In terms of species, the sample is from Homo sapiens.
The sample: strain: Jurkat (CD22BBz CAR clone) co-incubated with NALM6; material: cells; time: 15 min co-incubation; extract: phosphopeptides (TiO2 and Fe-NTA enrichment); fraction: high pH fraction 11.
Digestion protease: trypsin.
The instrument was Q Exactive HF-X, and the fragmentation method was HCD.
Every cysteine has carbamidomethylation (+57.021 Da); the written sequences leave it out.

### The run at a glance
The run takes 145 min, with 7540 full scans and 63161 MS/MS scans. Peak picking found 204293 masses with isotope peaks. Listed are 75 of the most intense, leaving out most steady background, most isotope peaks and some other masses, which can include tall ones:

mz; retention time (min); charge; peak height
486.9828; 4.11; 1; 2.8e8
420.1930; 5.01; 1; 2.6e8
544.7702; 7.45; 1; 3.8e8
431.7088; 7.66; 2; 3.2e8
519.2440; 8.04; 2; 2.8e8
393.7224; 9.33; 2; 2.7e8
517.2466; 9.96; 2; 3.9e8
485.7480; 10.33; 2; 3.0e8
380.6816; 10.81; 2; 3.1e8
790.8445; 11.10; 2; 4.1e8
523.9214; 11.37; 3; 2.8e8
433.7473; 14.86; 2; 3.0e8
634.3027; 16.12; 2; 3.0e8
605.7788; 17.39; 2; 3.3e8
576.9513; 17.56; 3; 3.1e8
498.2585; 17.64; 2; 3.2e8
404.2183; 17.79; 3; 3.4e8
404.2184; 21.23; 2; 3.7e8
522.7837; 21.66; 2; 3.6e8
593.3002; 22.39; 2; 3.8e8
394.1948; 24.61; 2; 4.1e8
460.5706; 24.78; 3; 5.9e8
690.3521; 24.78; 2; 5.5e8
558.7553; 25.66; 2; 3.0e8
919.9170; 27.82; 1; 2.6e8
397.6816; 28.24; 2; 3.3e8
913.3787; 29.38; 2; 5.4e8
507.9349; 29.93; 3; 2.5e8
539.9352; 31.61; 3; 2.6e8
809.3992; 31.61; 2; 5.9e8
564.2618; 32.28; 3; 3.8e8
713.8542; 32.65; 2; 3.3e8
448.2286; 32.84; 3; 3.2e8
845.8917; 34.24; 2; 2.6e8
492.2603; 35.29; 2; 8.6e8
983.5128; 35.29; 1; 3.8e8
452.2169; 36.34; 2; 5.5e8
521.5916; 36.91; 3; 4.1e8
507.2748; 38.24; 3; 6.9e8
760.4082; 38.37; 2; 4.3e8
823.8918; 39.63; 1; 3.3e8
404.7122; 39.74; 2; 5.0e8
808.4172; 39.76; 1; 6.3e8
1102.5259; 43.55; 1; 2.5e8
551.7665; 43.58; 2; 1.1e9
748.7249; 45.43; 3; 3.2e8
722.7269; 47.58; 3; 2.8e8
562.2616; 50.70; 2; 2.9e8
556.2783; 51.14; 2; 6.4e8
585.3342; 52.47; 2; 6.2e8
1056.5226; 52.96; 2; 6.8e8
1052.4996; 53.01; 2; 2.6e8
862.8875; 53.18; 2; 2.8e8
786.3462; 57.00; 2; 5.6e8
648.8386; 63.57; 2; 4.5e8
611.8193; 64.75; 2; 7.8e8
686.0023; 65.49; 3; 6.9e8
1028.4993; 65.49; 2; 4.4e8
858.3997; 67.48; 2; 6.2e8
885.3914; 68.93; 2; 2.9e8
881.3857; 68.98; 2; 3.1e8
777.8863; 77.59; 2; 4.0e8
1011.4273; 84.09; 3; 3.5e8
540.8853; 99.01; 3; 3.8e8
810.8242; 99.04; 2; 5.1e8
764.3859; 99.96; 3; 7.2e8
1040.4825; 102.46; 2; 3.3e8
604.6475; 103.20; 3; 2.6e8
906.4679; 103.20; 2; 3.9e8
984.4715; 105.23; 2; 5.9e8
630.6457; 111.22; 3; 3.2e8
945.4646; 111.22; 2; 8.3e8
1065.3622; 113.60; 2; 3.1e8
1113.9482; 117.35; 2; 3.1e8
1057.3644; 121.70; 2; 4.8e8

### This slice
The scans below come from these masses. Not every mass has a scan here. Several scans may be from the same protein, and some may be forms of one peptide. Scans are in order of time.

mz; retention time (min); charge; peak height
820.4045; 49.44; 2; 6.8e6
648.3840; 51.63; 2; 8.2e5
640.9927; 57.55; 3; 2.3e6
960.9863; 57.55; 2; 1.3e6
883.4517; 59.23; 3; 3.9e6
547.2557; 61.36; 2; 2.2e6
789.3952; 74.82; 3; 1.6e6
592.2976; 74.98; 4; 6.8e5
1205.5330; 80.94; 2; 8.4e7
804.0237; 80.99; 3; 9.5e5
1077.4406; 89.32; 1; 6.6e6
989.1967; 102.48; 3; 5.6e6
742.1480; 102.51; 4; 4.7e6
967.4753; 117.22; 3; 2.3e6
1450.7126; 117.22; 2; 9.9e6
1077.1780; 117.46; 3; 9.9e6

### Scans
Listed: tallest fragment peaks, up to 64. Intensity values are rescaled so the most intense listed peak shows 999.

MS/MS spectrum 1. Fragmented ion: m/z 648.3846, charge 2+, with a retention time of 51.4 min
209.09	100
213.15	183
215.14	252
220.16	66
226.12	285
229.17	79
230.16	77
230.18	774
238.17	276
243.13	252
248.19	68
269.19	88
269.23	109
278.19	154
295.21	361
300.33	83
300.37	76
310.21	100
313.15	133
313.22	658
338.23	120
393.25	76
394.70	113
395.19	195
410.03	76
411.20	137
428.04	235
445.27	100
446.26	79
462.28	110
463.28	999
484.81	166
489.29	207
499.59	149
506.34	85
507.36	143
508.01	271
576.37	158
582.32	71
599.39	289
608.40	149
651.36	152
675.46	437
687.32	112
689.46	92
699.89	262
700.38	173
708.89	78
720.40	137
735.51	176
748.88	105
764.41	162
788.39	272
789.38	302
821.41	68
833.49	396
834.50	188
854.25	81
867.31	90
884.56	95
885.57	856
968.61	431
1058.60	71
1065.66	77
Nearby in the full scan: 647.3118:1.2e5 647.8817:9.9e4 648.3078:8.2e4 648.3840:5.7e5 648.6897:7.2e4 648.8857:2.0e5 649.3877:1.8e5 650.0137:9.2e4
Explained peaks:
- y2, 238.17
- y4, 463.28
- y5, 576.37
- y6, 689.46
- y8, 885.57
- b2, 230.18
- b3, 411.20
- b6, 720.40
- b7, 833.49
- b9, 1058.60
- y2-18, 220.16
- y4-18, 445.27
- y9-98, 968.61
- y9-98^2+, 484.81
- y10-98, 1065.66
- b2-17, 213.15
- b3-98, 313.22
- b7-98, 735.51
- precursor-98^2+, 599.39
- internal-PQ, 226.12
- internal-PVL, 310.21
- internal-PQS, 313.15
Ranked matches:
1. K(+4)PT(ph)PVLLPQSK(+4) (prob. 0.99)
Source protein: Translocation protein SEC63 homolog (SEC63, Q9UGP8)

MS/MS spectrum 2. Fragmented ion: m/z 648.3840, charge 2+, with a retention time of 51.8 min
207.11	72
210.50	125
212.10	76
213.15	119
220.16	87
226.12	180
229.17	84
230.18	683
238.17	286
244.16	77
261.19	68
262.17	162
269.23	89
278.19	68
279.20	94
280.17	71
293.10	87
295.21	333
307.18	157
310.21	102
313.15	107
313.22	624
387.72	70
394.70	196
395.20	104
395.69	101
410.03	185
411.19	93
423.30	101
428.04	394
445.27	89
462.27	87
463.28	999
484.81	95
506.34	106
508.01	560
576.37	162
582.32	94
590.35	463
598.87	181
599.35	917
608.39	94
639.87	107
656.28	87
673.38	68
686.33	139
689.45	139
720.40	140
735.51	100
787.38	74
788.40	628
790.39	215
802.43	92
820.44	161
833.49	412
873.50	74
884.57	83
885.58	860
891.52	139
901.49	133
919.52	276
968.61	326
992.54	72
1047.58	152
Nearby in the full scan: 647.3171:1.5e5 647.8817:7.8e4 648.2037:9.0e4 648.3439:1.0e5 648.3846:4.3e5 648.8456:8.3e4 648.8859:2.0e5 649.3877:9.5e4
Same precursor as scan 1 and at about the same time. The peaks in common include that scan's b3, b6, b7, y2, y4, y5, y6 and y8.
Explained peaks:
- y2, 238.17
- y4, 463.28
- y5, 576.37
- y6, 689.45
- y8, 885.58
- y10^2+, 582.32
- b2, 230.18
- b3, 411.19
- b6, 720.40
- b7, 833.49
- y2-18, 220.16
- y4-18, 445.27
- y9-98, 968.61
- y9-98^2+, 484.81
- b2-17, 213.15
- b3-98, 313.22
- b7-98, 735.51
- precursor-17^2+, 639.87
- internal-PQ, 226.12
- internal-PVL, 310.21
- internal-PQS, 313.15
- internal-PVLL, 423.30
Ranked matches:
1. K(+4)PT(ph)PVLLPQSK(+4) (prob. 0.99)
Source protein: Translocation protein SEC63 homolog (SEC63, Q9UGP8)

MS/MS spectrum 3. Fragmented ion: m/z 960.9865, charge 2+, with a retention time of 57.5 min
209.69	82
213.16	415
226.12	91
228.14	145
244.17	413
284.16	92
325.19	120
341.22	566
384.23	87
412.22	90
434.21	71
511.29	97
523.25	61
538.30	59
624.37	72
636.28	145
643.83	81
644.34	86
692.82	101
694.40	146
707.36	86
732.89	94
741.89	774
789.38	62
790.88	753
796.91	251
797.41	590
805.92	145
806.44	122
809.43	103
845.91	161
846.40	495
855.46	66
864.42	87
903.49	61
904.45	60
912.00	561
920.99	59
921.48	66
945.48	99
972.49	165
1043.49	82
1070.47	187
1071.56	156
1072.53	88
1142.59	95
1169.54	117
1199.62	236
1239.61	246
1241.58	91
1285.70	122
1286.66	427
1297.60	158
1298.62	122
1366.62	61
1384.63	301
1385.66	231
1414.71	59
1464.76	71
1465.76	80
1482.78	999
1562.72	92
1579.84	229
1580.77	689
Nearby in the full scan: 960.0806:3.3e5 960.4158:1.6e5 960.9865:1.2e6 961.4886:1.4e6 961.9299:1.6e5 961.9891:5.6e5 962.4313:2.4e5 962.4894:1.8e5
Explained peaks:
- y2, 244.17
- y6, 636.28
- y9, 1070.47
- y10, 1169.54
- y12, 1297.60
- y13, 1384.63
- y13^2+, 692.82
- y15^2+, 790.88
- y17^2+, 904.45
- b2, 213.16
- b3, 341.22
- b6, 624.37
- b12, 1285.70
- y4-98, 384.23
- y6-98, 538.30
- y7-98, 694.40
- y8-98, 809.43
- y9-98, 972.49
- y10-98, 1071.56
- y11-98, 1142.59
- y12-98, 1199.62
- y13-98, 1286.66
- y13-18, 1366.62
- y13-98^2+, 643.83
- y15-98, 1482.78
- y15-98^2+, 741.89
- y16-98^2+, 805.92
- y16-18^2+, 845.91
- y16-17^2+, 846.40
- y17-98^2+, 855.46
- b16-98, 1579.84
- precursor-98^2+, 912.00
- internal-QP, 226.12
- internal-VQ, 228.14
- internal-PVS, 284.16
- internal-VQP, 325.19
- internal-QPVS, 412.22
- internal-PVSGAV, 511.29
Ranked matches:
1. IVQPVSGAVYDRPGAS(ph)PK (prob. 0.99)
Source protein: Nuclear pore complex protein Nup160 (NUP160, Q12769)

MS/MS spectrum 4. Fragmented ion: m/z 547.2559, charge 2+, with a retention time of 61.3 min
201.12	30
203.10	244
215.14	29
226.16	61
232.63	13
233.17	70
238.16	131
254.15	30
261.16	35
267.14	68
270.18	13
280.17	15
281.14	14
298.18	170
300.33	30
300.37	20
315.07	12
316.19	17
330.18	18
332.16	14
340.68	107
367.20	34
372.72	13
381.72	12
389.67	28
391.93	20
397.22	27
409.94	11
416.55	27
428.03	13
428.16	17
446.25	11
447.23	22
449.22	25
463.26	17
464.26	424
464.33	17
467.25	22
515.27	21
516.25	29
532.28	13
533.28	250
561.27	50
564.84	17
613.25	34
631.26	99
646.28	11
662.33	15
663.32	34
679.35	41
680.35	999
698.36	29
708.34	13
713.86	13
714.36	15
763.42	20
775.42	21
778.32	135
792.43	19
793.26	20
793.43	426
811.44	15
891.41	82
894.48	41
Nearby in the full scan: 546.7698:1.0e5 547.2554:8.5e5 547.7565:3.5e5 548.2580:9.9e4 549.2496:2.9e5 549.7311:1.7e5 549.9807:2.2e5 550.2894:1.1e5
Explained peaks:
- y2, 238.16
- y3, 367.20
- y4, 464.26
- y4^2+, 232.63
- y5, 631.26
- y6, 778.32
- y6^2+, 389.67
- y7, 891.41
- b2, 203.10
- b3, 316.19
- b4, 463.26
- y4-18, 446.25
- y4-17, 447.23
- y5-98, 533.28
- y5-18, 613.25
- y5-98^2+, 267.14
- y6-98, 680.35
- y6-98^2+, 340.68
- y7-98, 793.43
- y7-98^2+, 397.22
- y8-98, 894.48
- b3-18, 298.18
- b5-98, 532.28
- internal-TI, 215.14
- internal-IF-28, 233.17
- internal-IF, 261.16
- internal-FS(ph), 315.07
- internal-IFS(ph), 428.16
Ranked matches:
1. TTIFS(ph)PEGR(+6) (prob. 0.99)
Source protein: Proteasome subunit alpha type-4 (PSMA4, P25789)

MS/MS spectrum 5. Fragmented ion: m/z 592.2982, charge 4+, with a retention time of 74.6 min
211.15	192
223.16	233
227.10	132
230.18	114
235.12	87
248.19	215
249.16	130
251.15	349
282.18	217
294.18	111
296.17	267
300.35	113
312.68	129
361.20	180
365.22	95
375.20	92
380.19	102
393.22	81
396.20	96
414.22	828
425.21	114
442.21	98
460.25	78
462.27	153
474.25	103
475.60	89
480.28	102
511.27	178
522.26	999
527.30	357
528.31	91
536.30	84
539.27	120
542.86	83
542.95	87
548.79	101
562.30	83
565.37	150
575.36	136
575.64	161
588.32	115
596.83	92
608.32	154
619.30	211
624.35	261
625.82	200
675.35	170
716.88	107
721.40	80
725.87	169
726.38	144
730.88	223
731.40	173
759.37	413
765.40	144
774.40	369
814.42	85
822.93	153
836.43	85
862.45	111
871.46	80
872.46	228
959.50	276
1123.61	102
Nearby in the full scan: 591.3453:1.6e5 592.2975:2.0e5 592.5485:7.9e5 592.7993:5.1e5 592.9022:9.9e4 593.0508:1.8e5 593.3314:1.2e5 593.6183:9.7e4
Explained peaks:
- y2, 296.17
- y3, 425.21
- y4, 522.26
- b3, 414.22
- b4, 527.30
- b5, 624.35
- b5^2+, 312.68
- b6, 721.40
- b6^2+, 361.20
- b8^2+, 460.25
- y7-98, 759.37
- y7-98^2+, 380.19
- y8-98, 872.46
- y9-98, 959.50
- y12-98^2+, 625.82
- y13-98^2+, 675.35
- y14-98^2+, 725.87
- y15-98^2+, 774.40
- y16-98^2+, 822.93
- y17-98^2+, 871.46
- b3-18, 396.20
- a2, 249.16
- internal-LP, 211.15
- internal-HL-28, 223.16
- internal-PE, 227.10
- internal-PH, 235.12
- internal-HL, 251.15
- internal-YHLP, 511.27
Ranked matches:
1. LYHLPPPTVGPHSIAS(ph)PPEDR(+6) (prob. 0.99)
Source protein: Neuron navigator 1 (NAV1, Q8NEY1)

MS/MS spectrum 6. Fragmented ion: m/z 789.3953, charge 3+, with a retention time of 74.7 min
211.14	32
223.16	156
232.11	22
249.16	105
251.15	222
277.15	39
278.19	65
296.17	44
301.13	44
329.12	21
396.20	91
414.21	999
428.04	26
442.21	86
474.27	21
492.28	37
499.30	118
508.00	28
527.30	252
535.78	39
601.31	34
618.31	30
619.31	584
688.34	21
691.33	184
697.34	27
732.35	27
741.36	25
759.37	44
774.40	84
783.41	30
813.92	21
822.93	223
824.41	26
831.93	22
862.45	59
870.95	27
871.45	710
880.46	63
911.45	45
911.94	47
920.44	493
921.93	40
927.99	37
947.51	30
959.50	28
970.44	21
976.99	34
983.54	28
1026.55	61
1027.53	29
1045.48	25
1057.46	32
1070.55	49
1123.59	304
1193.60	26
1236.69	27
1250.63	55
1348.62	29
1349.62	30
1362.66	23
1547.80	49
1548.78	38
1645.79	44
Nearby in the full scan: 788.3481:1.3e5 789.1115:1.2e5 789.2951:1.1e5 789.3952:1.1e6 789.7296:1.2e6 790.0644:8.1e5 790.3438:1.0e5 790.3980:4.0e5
The same neutral mass as scan 5, at another charge and at about the same time. The peaks in common include scan 5's b3, b4 and y2.
Explained peaks:
- y2, 296.17
- y5, 619.31
- y8, 970.44
- y9, 1057.46
- y12, 1348.62
- y15, 1645.79
- y17^2+, 920.44
- y18^2+, 976.99
- b2, 277.15
- b3, 414.21
- b4, 527.30
- y5-18, 601.31
- y6-98, 688.34
- y7-98, 759.37
- y9-98, 959.50
- y11-98, 1193.60
- y12-98, 1250.63
- y15-98, 1547.80
- y15-98^2+, 774.40
- y16-98^2+, 822.93
- y17-98^2+, 871.45
- y17-18^2+, 911.45
- y17-17^2+, 911.94
- y18-98^2+, 927.99
- b3-18, 396.20
- a2, 249.16
- a4, 499.30
- internal-LP, 211.14
- internal-HL-28, 223.16
- internal-HL, 251.15
- internal-YH, 301.13
- internal-PPPTV, 492.28
- y12 M+1, 1349.62
Ranked matches:
1. LYHLPPPTVGPHSIAS(ph)PPEDR(+6) (prob. 0.99)
Source protein: Neuron navigator 1 (NAV1, Q8NEY1)

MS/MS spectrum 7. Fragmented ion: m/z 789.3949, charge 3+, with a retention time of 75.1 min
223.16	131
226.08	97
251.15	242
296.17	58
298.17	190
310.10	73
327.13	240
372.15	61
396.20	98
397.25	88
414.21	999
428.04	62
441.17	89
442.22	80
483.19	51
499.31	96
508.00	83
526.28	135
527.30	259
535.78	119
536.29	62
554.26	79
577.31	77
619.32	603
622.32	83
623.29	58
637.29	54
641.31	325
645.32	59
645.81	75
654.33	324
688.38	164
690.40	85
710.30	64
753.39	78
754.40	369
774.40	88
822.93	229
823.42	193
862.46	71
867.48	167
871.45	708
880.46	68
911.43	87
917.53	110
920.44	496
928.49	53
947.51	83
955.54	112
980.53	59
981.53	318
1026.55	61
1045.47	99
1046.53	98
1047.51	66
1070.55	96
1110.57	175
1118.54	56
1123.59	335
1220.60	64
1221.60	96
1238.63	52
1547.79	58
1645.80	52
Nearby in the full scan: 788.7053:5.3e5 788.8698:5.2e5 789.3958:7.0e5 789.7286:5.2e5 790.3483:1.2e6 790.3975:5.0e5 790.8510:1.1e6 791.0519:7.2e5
The same neutral mass as scan 5, at another charge. Recurring here: scan 5's b3, b4 and y2.
Explained peaks:
- y2, 296.17
- y5, 619.32
- y17^2+, 920.44
- b3, 414.21
- b4, 527.30
- y11-18^2+, 637.29
- y15-98, 1547.79
- y15-98^2+, 774.40
- y16-98^2+, 822.93
- y17-98^2+, 871.45
- y17-18^2+, 911.43
- y20-17^2+, 1118.54
- b3-18, 396.20
- a4, 499.31
Ranked matches:
1. LYHLPPPTVGPHSIAS(ph)PPEDR(+6) (prob. 0.80)
2. LYHLPPPTVGPHS(ph)IASPPEDR(+6) (prob. 0.10)
The fragments leave the site open.
Source protein: Neuron navigator 1 (NAV1, Q8NEY1)

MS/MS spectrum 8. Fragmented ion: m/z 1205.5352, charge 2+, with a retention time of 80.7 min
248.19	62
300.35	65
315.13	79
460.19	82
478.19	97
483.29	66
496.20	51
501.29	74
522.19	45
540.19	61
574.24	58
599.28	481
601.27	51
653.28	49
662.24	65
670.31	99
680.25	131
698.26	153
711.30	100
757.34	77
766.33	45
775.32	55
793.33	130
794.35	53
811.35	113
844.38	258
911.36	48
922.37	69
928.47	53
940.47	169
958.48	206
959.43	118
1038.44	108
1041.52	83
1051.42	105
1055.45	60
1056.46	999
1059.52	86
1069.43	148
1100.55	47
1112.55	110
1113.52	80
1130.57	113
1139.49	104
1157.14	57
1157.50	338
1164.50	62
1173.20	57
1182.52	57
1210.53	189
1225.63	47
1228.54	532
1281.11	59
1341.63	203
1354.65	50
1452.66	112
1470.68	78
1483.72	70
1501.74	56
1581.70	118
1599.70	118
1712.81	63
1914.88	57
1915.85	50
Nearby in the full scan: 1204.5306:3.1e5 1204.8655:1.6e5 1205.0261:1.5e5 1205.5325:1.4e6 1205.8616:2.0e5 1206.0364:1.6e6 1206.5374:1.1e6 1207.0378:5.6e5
Explained peaks:
- y2, 248.19
- y5, 599.28
- y6, 670.31
- y7, 757.34
- y8, 844.38
- y10, 1056.46
- y11, 1157.50
- y12, 1228.54
- y13, 1341.63
- y14, 1470.68
- y15, 1599.70
- y16, 1712.81
- b5, 496.20
- b7, 698.26
- b8, 811.35
- b10, 1069.43
- b11, 1182.52
- y5-98, 501.29
- y6-17, 653.28
- y10-98, 958.48
- y10-18, 1038.44
- y11-98, 1059.52
- y11-18, 1139.49
- y12-98, 1130.57
- y12-18, 1210.53
- y14-18, 1452.66
- y15-98, 1501.74
- y15-18, 1581.70
- b4-18, 315.13
- b5-18, 478.19
- b7-18, 680.25
- b8-18, 793.33
- b9-18, 922.37
- b10-18, 1051.42
- b11-18, 1164.50
Ranked matches:
1. SASSYSDIEEIATPDSSAPSS(ph)PK(+4) (prob. 0.85)
2. SASSYSDIEEIATPDSSAPS(ph)SPK(+4) (prob. 0.15)
The fragments leave the site open.
Source protein: Neuron navigator 1 (NAV1, Q8NEY1)

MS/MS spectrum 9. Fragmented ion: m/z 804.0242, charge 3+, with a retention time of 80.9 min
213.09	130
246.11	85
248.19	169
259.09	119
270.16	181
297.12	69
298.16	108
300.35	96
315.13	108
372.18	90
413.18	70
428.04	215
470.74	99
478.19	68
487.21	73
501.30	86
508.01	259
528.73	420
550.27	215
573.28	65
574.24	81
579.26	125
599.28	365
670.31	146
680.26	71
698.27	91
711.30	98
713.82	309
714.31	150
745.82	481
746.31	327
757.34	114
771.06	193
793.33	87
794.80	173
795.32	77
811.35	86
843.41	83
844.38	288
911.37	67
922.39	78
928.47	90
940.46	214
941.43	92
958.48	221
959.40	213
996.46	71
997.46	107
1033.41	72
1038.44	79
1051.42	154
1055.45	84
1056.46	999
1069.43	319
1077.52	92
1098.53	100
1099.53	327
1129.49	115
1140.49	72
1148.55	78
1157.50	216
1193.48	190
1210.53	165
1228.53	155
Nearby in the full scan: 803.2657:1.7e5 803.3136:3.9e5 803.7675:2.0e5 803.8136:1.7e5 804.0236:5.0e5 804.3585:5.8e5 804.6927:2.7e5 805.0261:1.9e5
The same neutral mass as scan 8, in a different charge state and at about the same time. Shared peaks include that scan's y2, y5, y6, y7, y8, y10, y11 and y12.
Explained peaks:
- y2, 248.19
- y5, 599.28
- y6, 670.31
- y7, 757.34
- y8, 844.38
- y9, 959.40
- y10, 1056.46
- y10^2+, 528.73
- y11, 1157.50
- y11^2+, 579.26
- y12, 1228.53
- b3, 246.11
- b7, 698.27
- b8, 811.35
- b10, 1069.43
- y5-98, 501.30
- y10-98, 958.48
- y10-18, 1038.44
- y11-17, 1140.49
- y12-18, 1210.53
- y21-98^2+, 1077.52
- b4-18, 315.13
- b5-18, 478.19
- b7-18, 680.26
- b8-18, 793.33
- b10-18, 1051.42
- internal-PD, 213.09
- internal-EE, 259.09
- internal-IEE, 372.18
- internal-DIEE, 487.21
Ranked matches:
1. SASSYSDIEEIATPDSSAPSS(ph)PK(+4) (prob. 0.90)
2. SASSYSDIEEIATPDSSAPS(ph)SPK(+4) (prob. 0.10)
The fragments leave the site open.
Source protein: Neuron navigator 1 (NAV1, Q8NEY1)

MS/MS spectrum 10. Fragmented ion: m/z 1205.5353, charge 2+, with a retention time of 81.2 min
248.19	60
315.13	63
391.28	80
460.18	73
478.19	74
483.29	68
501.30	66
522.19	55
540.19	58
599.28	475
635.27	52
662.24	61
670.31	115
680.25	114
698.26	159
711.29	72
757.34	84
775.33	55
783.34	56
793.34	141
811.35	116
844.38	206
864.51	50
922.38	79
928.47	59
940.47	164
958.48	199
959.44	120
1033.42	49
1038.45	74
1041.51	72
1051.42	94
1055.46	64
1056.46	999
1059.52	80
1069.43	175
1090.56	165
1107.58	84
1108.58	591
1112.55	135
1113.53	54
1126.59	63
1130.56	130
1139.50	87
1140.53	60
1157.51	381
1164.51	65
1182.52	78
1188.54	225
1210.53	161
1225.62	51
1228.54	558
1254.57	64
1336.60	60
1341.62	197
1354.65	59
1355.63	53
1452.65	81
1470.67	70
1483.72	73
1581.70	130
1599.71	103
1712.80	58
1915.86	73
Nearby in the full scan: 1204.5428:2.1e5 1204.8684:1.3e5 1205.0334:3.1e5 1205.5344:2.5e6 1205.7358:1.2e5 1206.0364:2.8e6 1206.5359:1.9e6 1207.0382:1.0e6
The same precursor as scan 8 and at about the same time. Shared peaks include that scan's y8, y10, y11, y12, y13, y14, y15 and y16.
Explained peaks:
- y2, 248.19
- y5, 599.28
- y6, 670.31
- y8, 844.38
- y10, 1056.46
- y11, 1157.51
- y12, 1228.54
- y13, 1341.62
- y14, 1470.67
- y15, 1599.71
- y16, 1712.80
- b7, 698.26
- b8, 811.35
- b10, 1069.43
- b11, 1182.52
- y5-98, 501.30
- y10-98, 958.48
- y10-18, 1038.45
- y11-98, 1059.52
- y11-18, 1139.50
- y12-98, 1130.56
- y12-18, 1210.53
- y14-18, 1452.65
- y15-18, 1581.70
- b4-18, 315.13
- b5-18, 478.19
- b7-18, 680.25
- b8-18, 793.34
- b9-18, 922.38
- b10-18, 1051.42
- b11-18, 1164.51
- b13-18, 1336.60
Ranked matches:
1. SASSYSDIEEIATPDSSAPSS(ph)PK(+4) (prob. 0.80)
2. SASSYSDIEEIATPDSSAPS(ph)SPK(+4) (prob. 0.15)
The fragments leave the site open.
Source protein: Neuron navigator 1 (NAV1, Q8NEY1)

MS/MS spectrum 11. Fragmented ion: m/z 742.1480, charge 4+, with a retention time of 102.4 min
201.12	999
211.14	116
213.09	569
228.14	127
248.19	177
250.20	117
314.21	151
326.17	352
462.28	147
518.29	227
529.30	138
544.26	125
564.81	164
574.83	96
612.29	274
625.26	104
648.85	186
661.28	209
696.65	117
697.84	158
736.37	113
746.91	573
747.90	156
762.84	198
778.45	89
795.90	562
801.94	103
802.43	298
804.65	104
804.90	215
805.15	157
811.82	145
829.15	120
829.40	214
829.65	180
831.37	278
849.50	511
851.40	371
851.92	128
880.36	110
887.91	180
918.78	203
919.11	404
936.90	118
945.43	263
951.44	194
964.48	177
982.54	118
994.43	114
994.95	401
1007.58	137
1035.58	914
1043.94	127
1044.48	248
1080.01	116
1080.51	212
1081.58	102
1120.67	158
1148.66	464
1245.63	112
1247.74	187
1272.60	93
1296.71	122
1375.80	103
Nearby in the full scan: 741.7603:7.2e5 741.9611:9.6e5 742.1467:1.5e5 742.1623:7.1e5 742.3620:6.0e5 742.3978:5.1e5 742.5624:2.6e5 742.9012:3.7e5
Explained peaks:
- y2, 248.19
- y7, 802.43
- y9, 1080.51
- y13^2+, 697.84
- y15^2+, 795.90
- b6, 778.45
- b7, 849.50
- b8, 1035.58
- b8^2+, 518.29
- b9, 1148.66
- b9^2+, 574.83
- b10, 1247.74
- b11, 1375.80
- y9-98, 982.54
- y10-98, 1081.58
- y13-98, 1296.71
- y13-98^2+, 648.85
- y15-98^2+, 746.91
- y16-17^2+, 851.40
- a8, 1007.58
- a9, 1120.67
- internal-GAV, 228.14
Ranked matches:
1. LIR(+6)PEYAWIVQPVSGAVYDR(+6)PGAS(ph)PK(+4) (prob. 0.90)
Source protein: Nuclear pore complex protein Nup160 (NUP160, Q12769)

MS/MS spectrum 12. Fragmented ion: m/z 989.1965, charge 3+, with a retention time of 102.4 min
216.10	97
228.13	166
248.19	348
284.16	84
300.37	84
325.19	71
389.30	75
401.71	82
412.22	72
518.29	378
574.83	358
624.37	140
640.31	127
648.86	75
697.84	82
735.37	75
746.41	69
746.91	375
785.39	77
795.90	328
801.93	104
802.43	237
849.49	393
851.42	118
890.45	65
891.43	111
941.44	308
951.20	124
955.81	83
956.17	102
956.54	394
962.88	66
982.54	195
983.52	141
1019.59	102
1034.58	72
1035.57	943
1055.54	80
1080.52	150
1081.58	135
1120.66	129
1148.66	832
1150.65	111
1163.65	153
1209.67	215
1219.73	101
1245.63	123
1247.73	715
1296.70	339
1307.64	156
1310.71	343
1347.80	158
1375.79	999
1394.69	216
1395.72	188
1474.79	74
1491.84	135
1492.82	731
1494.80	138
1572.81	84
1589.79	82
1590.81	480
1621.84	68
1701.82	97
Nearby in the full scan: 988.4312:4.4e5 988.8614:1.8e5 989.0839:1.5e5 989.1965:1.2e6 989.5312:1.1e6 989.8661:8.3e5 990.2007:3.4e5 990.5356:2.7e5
The same neutral mass as scan 11, at another charge and at about the same time. Shared peaks include scan 11's b9^2+, b10, b11, y2, y7, y9, y13^2+ and y15^2+.
Explained peaks:
- y2, 248.19
- y6, 640.31
- y7, 802.43
- y7^2+, 401.71
- y9, 1080.52
- y12, 1307.64
- y13, 1394.69
- y13^2+, 697.84
- y15, 1590.81
- y15^2+, 795.90
- b3, 389.30
- b7, 849.49
- b8, 1035.57
- b8^2+, 518.29
- b9, 1148.66
- b9^2+, 574.83
- b10, 1247.73
- b10^2+, 624.37
- b11, 1375.79
- b20^2+, 1163.65
- y9-98, 982.54
- y12-98, 1209.67
- y13-98, 1296.70
- y13-98^2+, 648.86
- y15-98, 1492.82
- y15-18, 1572.81
- y15-98^2+, 746.91
- y16-17, 1701.82
- y16-17^2+, 851.42
- b24-98^2+, 1310.71
- a9, 1120.66
- a10, 1219.73
- precursor-98^3+, 956.54
- precursor-17^3+, 983.52
- internal-SGA, 216.10
- internal-VQ, 228.13
- internal-PVS, 284.16
- internal-VQP, 325.19
- internal-QPVS, 412.22
Ranked matches:
1. LIR(+6)PEYAWIVQPVSGAVYDR(+6)PGAS(ph)PK(+4) (prob. 0.99)
Source protein: Nuclear pore complex protein Nup160 (NUP160, Q12769)

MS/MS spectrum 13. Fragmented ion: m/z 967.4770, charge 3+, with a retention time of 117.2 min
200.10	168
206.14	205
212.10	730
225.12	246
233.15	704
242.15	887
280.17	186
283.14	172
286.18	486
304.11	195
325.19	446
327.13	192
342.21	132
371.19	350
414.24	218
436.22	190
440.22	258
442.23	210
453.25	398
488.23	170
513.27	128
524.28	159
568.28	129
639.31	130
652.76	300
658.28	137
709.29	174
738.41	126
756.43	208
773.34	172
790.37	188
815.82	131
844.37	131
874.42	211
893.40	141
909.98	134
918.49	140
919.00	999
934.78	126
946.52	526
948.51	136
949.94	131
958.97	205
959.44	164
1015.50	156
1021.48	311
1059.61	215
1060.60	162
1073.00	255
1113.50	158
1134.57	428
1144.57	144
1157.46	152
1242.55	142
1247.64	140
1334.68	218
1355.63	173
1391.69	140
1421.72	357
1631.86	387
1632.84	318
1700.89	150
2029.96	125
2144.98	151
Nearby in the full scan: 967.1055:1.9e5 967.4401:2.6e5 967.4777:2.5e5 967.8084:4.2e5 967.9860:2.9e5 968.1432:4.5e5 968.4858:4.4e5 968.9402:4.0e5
Explained peaks:
- y2, 233.15
- y7, 756.43
- b2, 242.15
- b3, 371.19
- b4, 442.23
- b5, 513.27
- b7, 790.37
- b17, 2029.96
- b18, 2144.98
- b18^2+, 1073.00
- y3-18, 286.18
- y4-18, 414.24
- y7-18, 738.41
- b2-17, 225.12
- b15-18^2+, 893.40
- b16-18^2+, 949.94
- internal-PNL, 325.19
- internal-DPN, 327.13
- internal-LDPN, 440.22
- internal-PNLQ, 453.25
- internal-PNLQA, 524.28
Ranked matches:
1. LQEAANYIES(ph)PDR(+6)ETILDPNLQATL (prob. 0.85)
2. LQEAANYIESPDR(+6)ET(ph)ILDPNLQATL (prob. 0.05)
The fragments leave the site open.
Source protein: Neuron navigator 1 (NAV1, Q8NEY1)

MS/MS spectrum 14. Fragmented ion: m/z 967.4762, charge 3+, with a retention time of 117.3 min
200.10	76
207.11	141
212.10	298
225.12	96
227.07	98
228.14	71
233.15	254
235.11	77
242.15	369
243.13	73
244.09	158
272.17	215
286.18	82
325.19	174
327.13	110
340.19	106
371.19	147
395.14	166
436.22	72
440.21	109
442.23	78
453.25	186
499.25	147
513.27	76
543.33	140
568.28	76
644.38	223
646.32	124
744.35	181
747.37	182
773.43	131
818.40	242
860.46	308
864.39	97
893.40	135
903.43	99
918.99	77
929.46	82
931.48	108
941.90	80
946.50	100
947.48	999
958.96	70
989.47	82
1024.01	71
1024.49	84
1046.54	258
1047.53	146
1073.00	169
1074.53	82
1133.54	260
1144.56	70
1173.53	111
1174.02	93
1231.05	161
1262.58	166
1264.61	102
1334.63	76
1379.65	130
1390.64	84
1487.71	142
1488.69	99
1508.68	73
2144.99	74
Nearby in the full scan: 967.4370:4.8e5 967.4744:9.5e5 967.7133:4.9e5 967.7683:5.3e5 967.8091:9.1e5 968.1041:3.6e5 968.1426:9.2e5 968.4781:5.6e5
The same precursor as scan 13 and at about the same time. Recurring here: scan 13's b2, b3, b4, b5, b18, b18^2+ and y2.
Explained peaks:
- y2, 233.15
- b2, 242.15
- b3, 371.19
- b4, 442.23
- b5, 513.27
- b18, 2144.99
- b18^2+, 1073.00
- b23^2+, 1334.63
- y3-18, 286.18
- b2-17, 225.12
- b15-18^2+, 893.40
- b18-98^2+, 1024.01
Ranked matches:
1. LQEAANYIES(ph)PDR(+6)ETILDPNLQATL (prob. 0.65)
2. LQEAANYIESPDR(+6)ET(ph)ILDPNLQATL (prob. 0.20)
The fragments leave the site open.
Source protein: Neuron navigator 1 (NAV1, Q8NEY1)

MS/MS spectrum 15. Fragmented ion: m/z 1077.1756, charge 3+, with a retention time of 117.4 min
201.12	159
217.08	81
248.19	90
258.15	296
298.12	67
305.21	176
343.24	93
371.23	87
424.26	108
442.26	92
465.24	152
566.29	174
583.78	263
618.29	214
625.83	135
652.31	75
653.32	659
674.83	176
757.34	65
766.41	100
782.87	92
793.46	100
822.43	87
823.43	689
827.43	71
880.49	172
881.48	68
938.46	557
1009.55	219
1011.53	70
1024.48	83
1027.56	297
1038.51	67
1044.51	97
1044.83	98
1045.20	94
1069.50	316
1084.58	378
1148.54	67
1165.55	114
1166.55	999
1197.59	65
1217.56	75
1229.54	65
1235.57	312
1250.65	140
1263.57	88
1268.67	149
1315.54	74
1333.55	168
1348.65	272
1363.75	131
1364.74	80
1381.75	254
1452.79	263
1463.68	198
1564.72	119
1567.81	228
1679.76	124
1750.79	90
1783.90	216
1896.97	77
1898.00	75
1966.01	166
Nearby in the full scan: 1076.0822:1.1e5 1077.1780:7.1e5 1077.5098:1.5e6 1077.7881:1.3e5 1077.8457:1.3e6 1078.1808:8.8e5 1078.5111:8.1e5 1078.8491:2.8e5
Explained peaks:
- y2, 248.19
- y3, 305.21
- y4, 465.24
- y5, 566.29
- y6, 653.32
- y7, 766.41
- y8, 823.43
- y9, 938.46
- y10, 1069.50
- y11, 1166.55
- y11^2+, 583.78
- y12, 1333.55
- b2, 201.12
- b3, 258.15
- b4, 371.23
- b5, 442.26
- b8, 793.46
- b9, 880.49
- b10, 1027.56
- b11, 1084.58
- b13, 1268.67
- b14, 1381.75
- b15, 1452.79
- b16, 1567.81
- b18, 1783.90
- b19, 1896.97
- y11-18, 1148.54
- y12-98, 1235.57
- y12-18, 1315.54
- y12-98^2+, 618.29
- y13-98, 1348.65
- y13-98^2+, 674.83
- y14-98, 1463.68
- y15-98, 1564.72
- y15-98^2+, 782.87
- y16-98, 1679.76
- y17-98, 1750.79
- y20-98^2+, 1024.48
- b5-18, 424.26
- b10-18, 1009.55
- b13-18, 1250.65
- b13-18^2+, 625.83
- b14-18, 1363.75
- b20-98, 1966.01
- a4, 343.24
- precursor-98^3+, 1044.51
- internal-DT, 217.08
Ranked matches:
1. SLGLALTHSFGPSLADTDLS(ph)PMDGISTCGPK(+4) (prob. 0.99)
Source protein: Neuron navigator 1 (NAV1, Q8NEY1)

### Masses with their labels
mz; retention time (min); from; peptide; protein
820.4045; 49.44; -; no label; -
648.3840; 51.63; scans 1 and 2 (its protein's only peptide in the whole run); K(+4)PT(ph)PVLLPQSK(+4); SEC63 (rests on one peptide)
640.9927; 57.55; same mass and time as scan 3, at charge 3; IVQPVSGAVYDRPGAS(ph)PK; NUP160
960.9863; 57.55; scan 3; IVQPVSGAVYDRPGAS(ph)PK; NUP160
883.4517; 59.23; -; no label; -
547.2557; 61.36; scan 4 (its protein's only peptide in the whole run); TTIFS(ph)PEGR(+6); PSMA4 (rests on one peptide)
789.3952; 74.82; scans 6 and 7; LYHLPPPTVGPHSIAS(ph)PPEDR(+6); NAV1
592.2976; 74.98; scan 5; LYHLPPPTVGPHSIAS(ph)PPEDR(+6); NAV1
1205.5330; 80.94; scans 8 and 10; SASSYSDIEEIATPDSSAPSS(ph)PK(+4) (site uncertain); NAV1
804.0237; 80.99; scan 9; SASSYSDIEEIATPDSSAPSS(ph)PK(+4) (site uncertain); NAV1
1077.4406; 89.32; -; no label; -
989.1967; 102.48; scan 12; LIR(+6)PEYAWIVQPVSGAVYDR(+6)PGAS(ph)PK(+4); NUP160
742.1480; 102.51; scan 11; LIR(+6)PEYAWIVQPVSGAVYDR(+6)PGAS(ph)PK(+4); NUP160
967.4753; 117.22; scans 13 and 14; LQEAANYIES(ph)PDR(+6)ETILDPNLQATL (site uncertain); NAV1
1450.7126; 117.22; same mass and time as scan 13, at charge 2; LQEAANYIES(ph)PDR(+6)ETILDPNLQATL (site uncertain); NAV1
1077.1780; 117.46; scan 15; SLGLALTHSFGPSLADTDLS(ph)PMDGISTCGPK(+4); NAV1

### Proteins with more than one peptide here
- Scans 3, 11 and 12: 2 peptides of Nuclear pore complex protein Nup160 (NUP160, Q12769). These scans cover residues 1134-1159 of its 1436 residues.
- Scans 5, 6, 7, 8, 9, 10, 13, 14 and 15: 4 peptides of Neuron navigator 1 (NAV1, Q8NEY1). These scans cover residues 1233-1255, 1386-1416, 1811-1831 and 1853-1877 of its 1877 residues.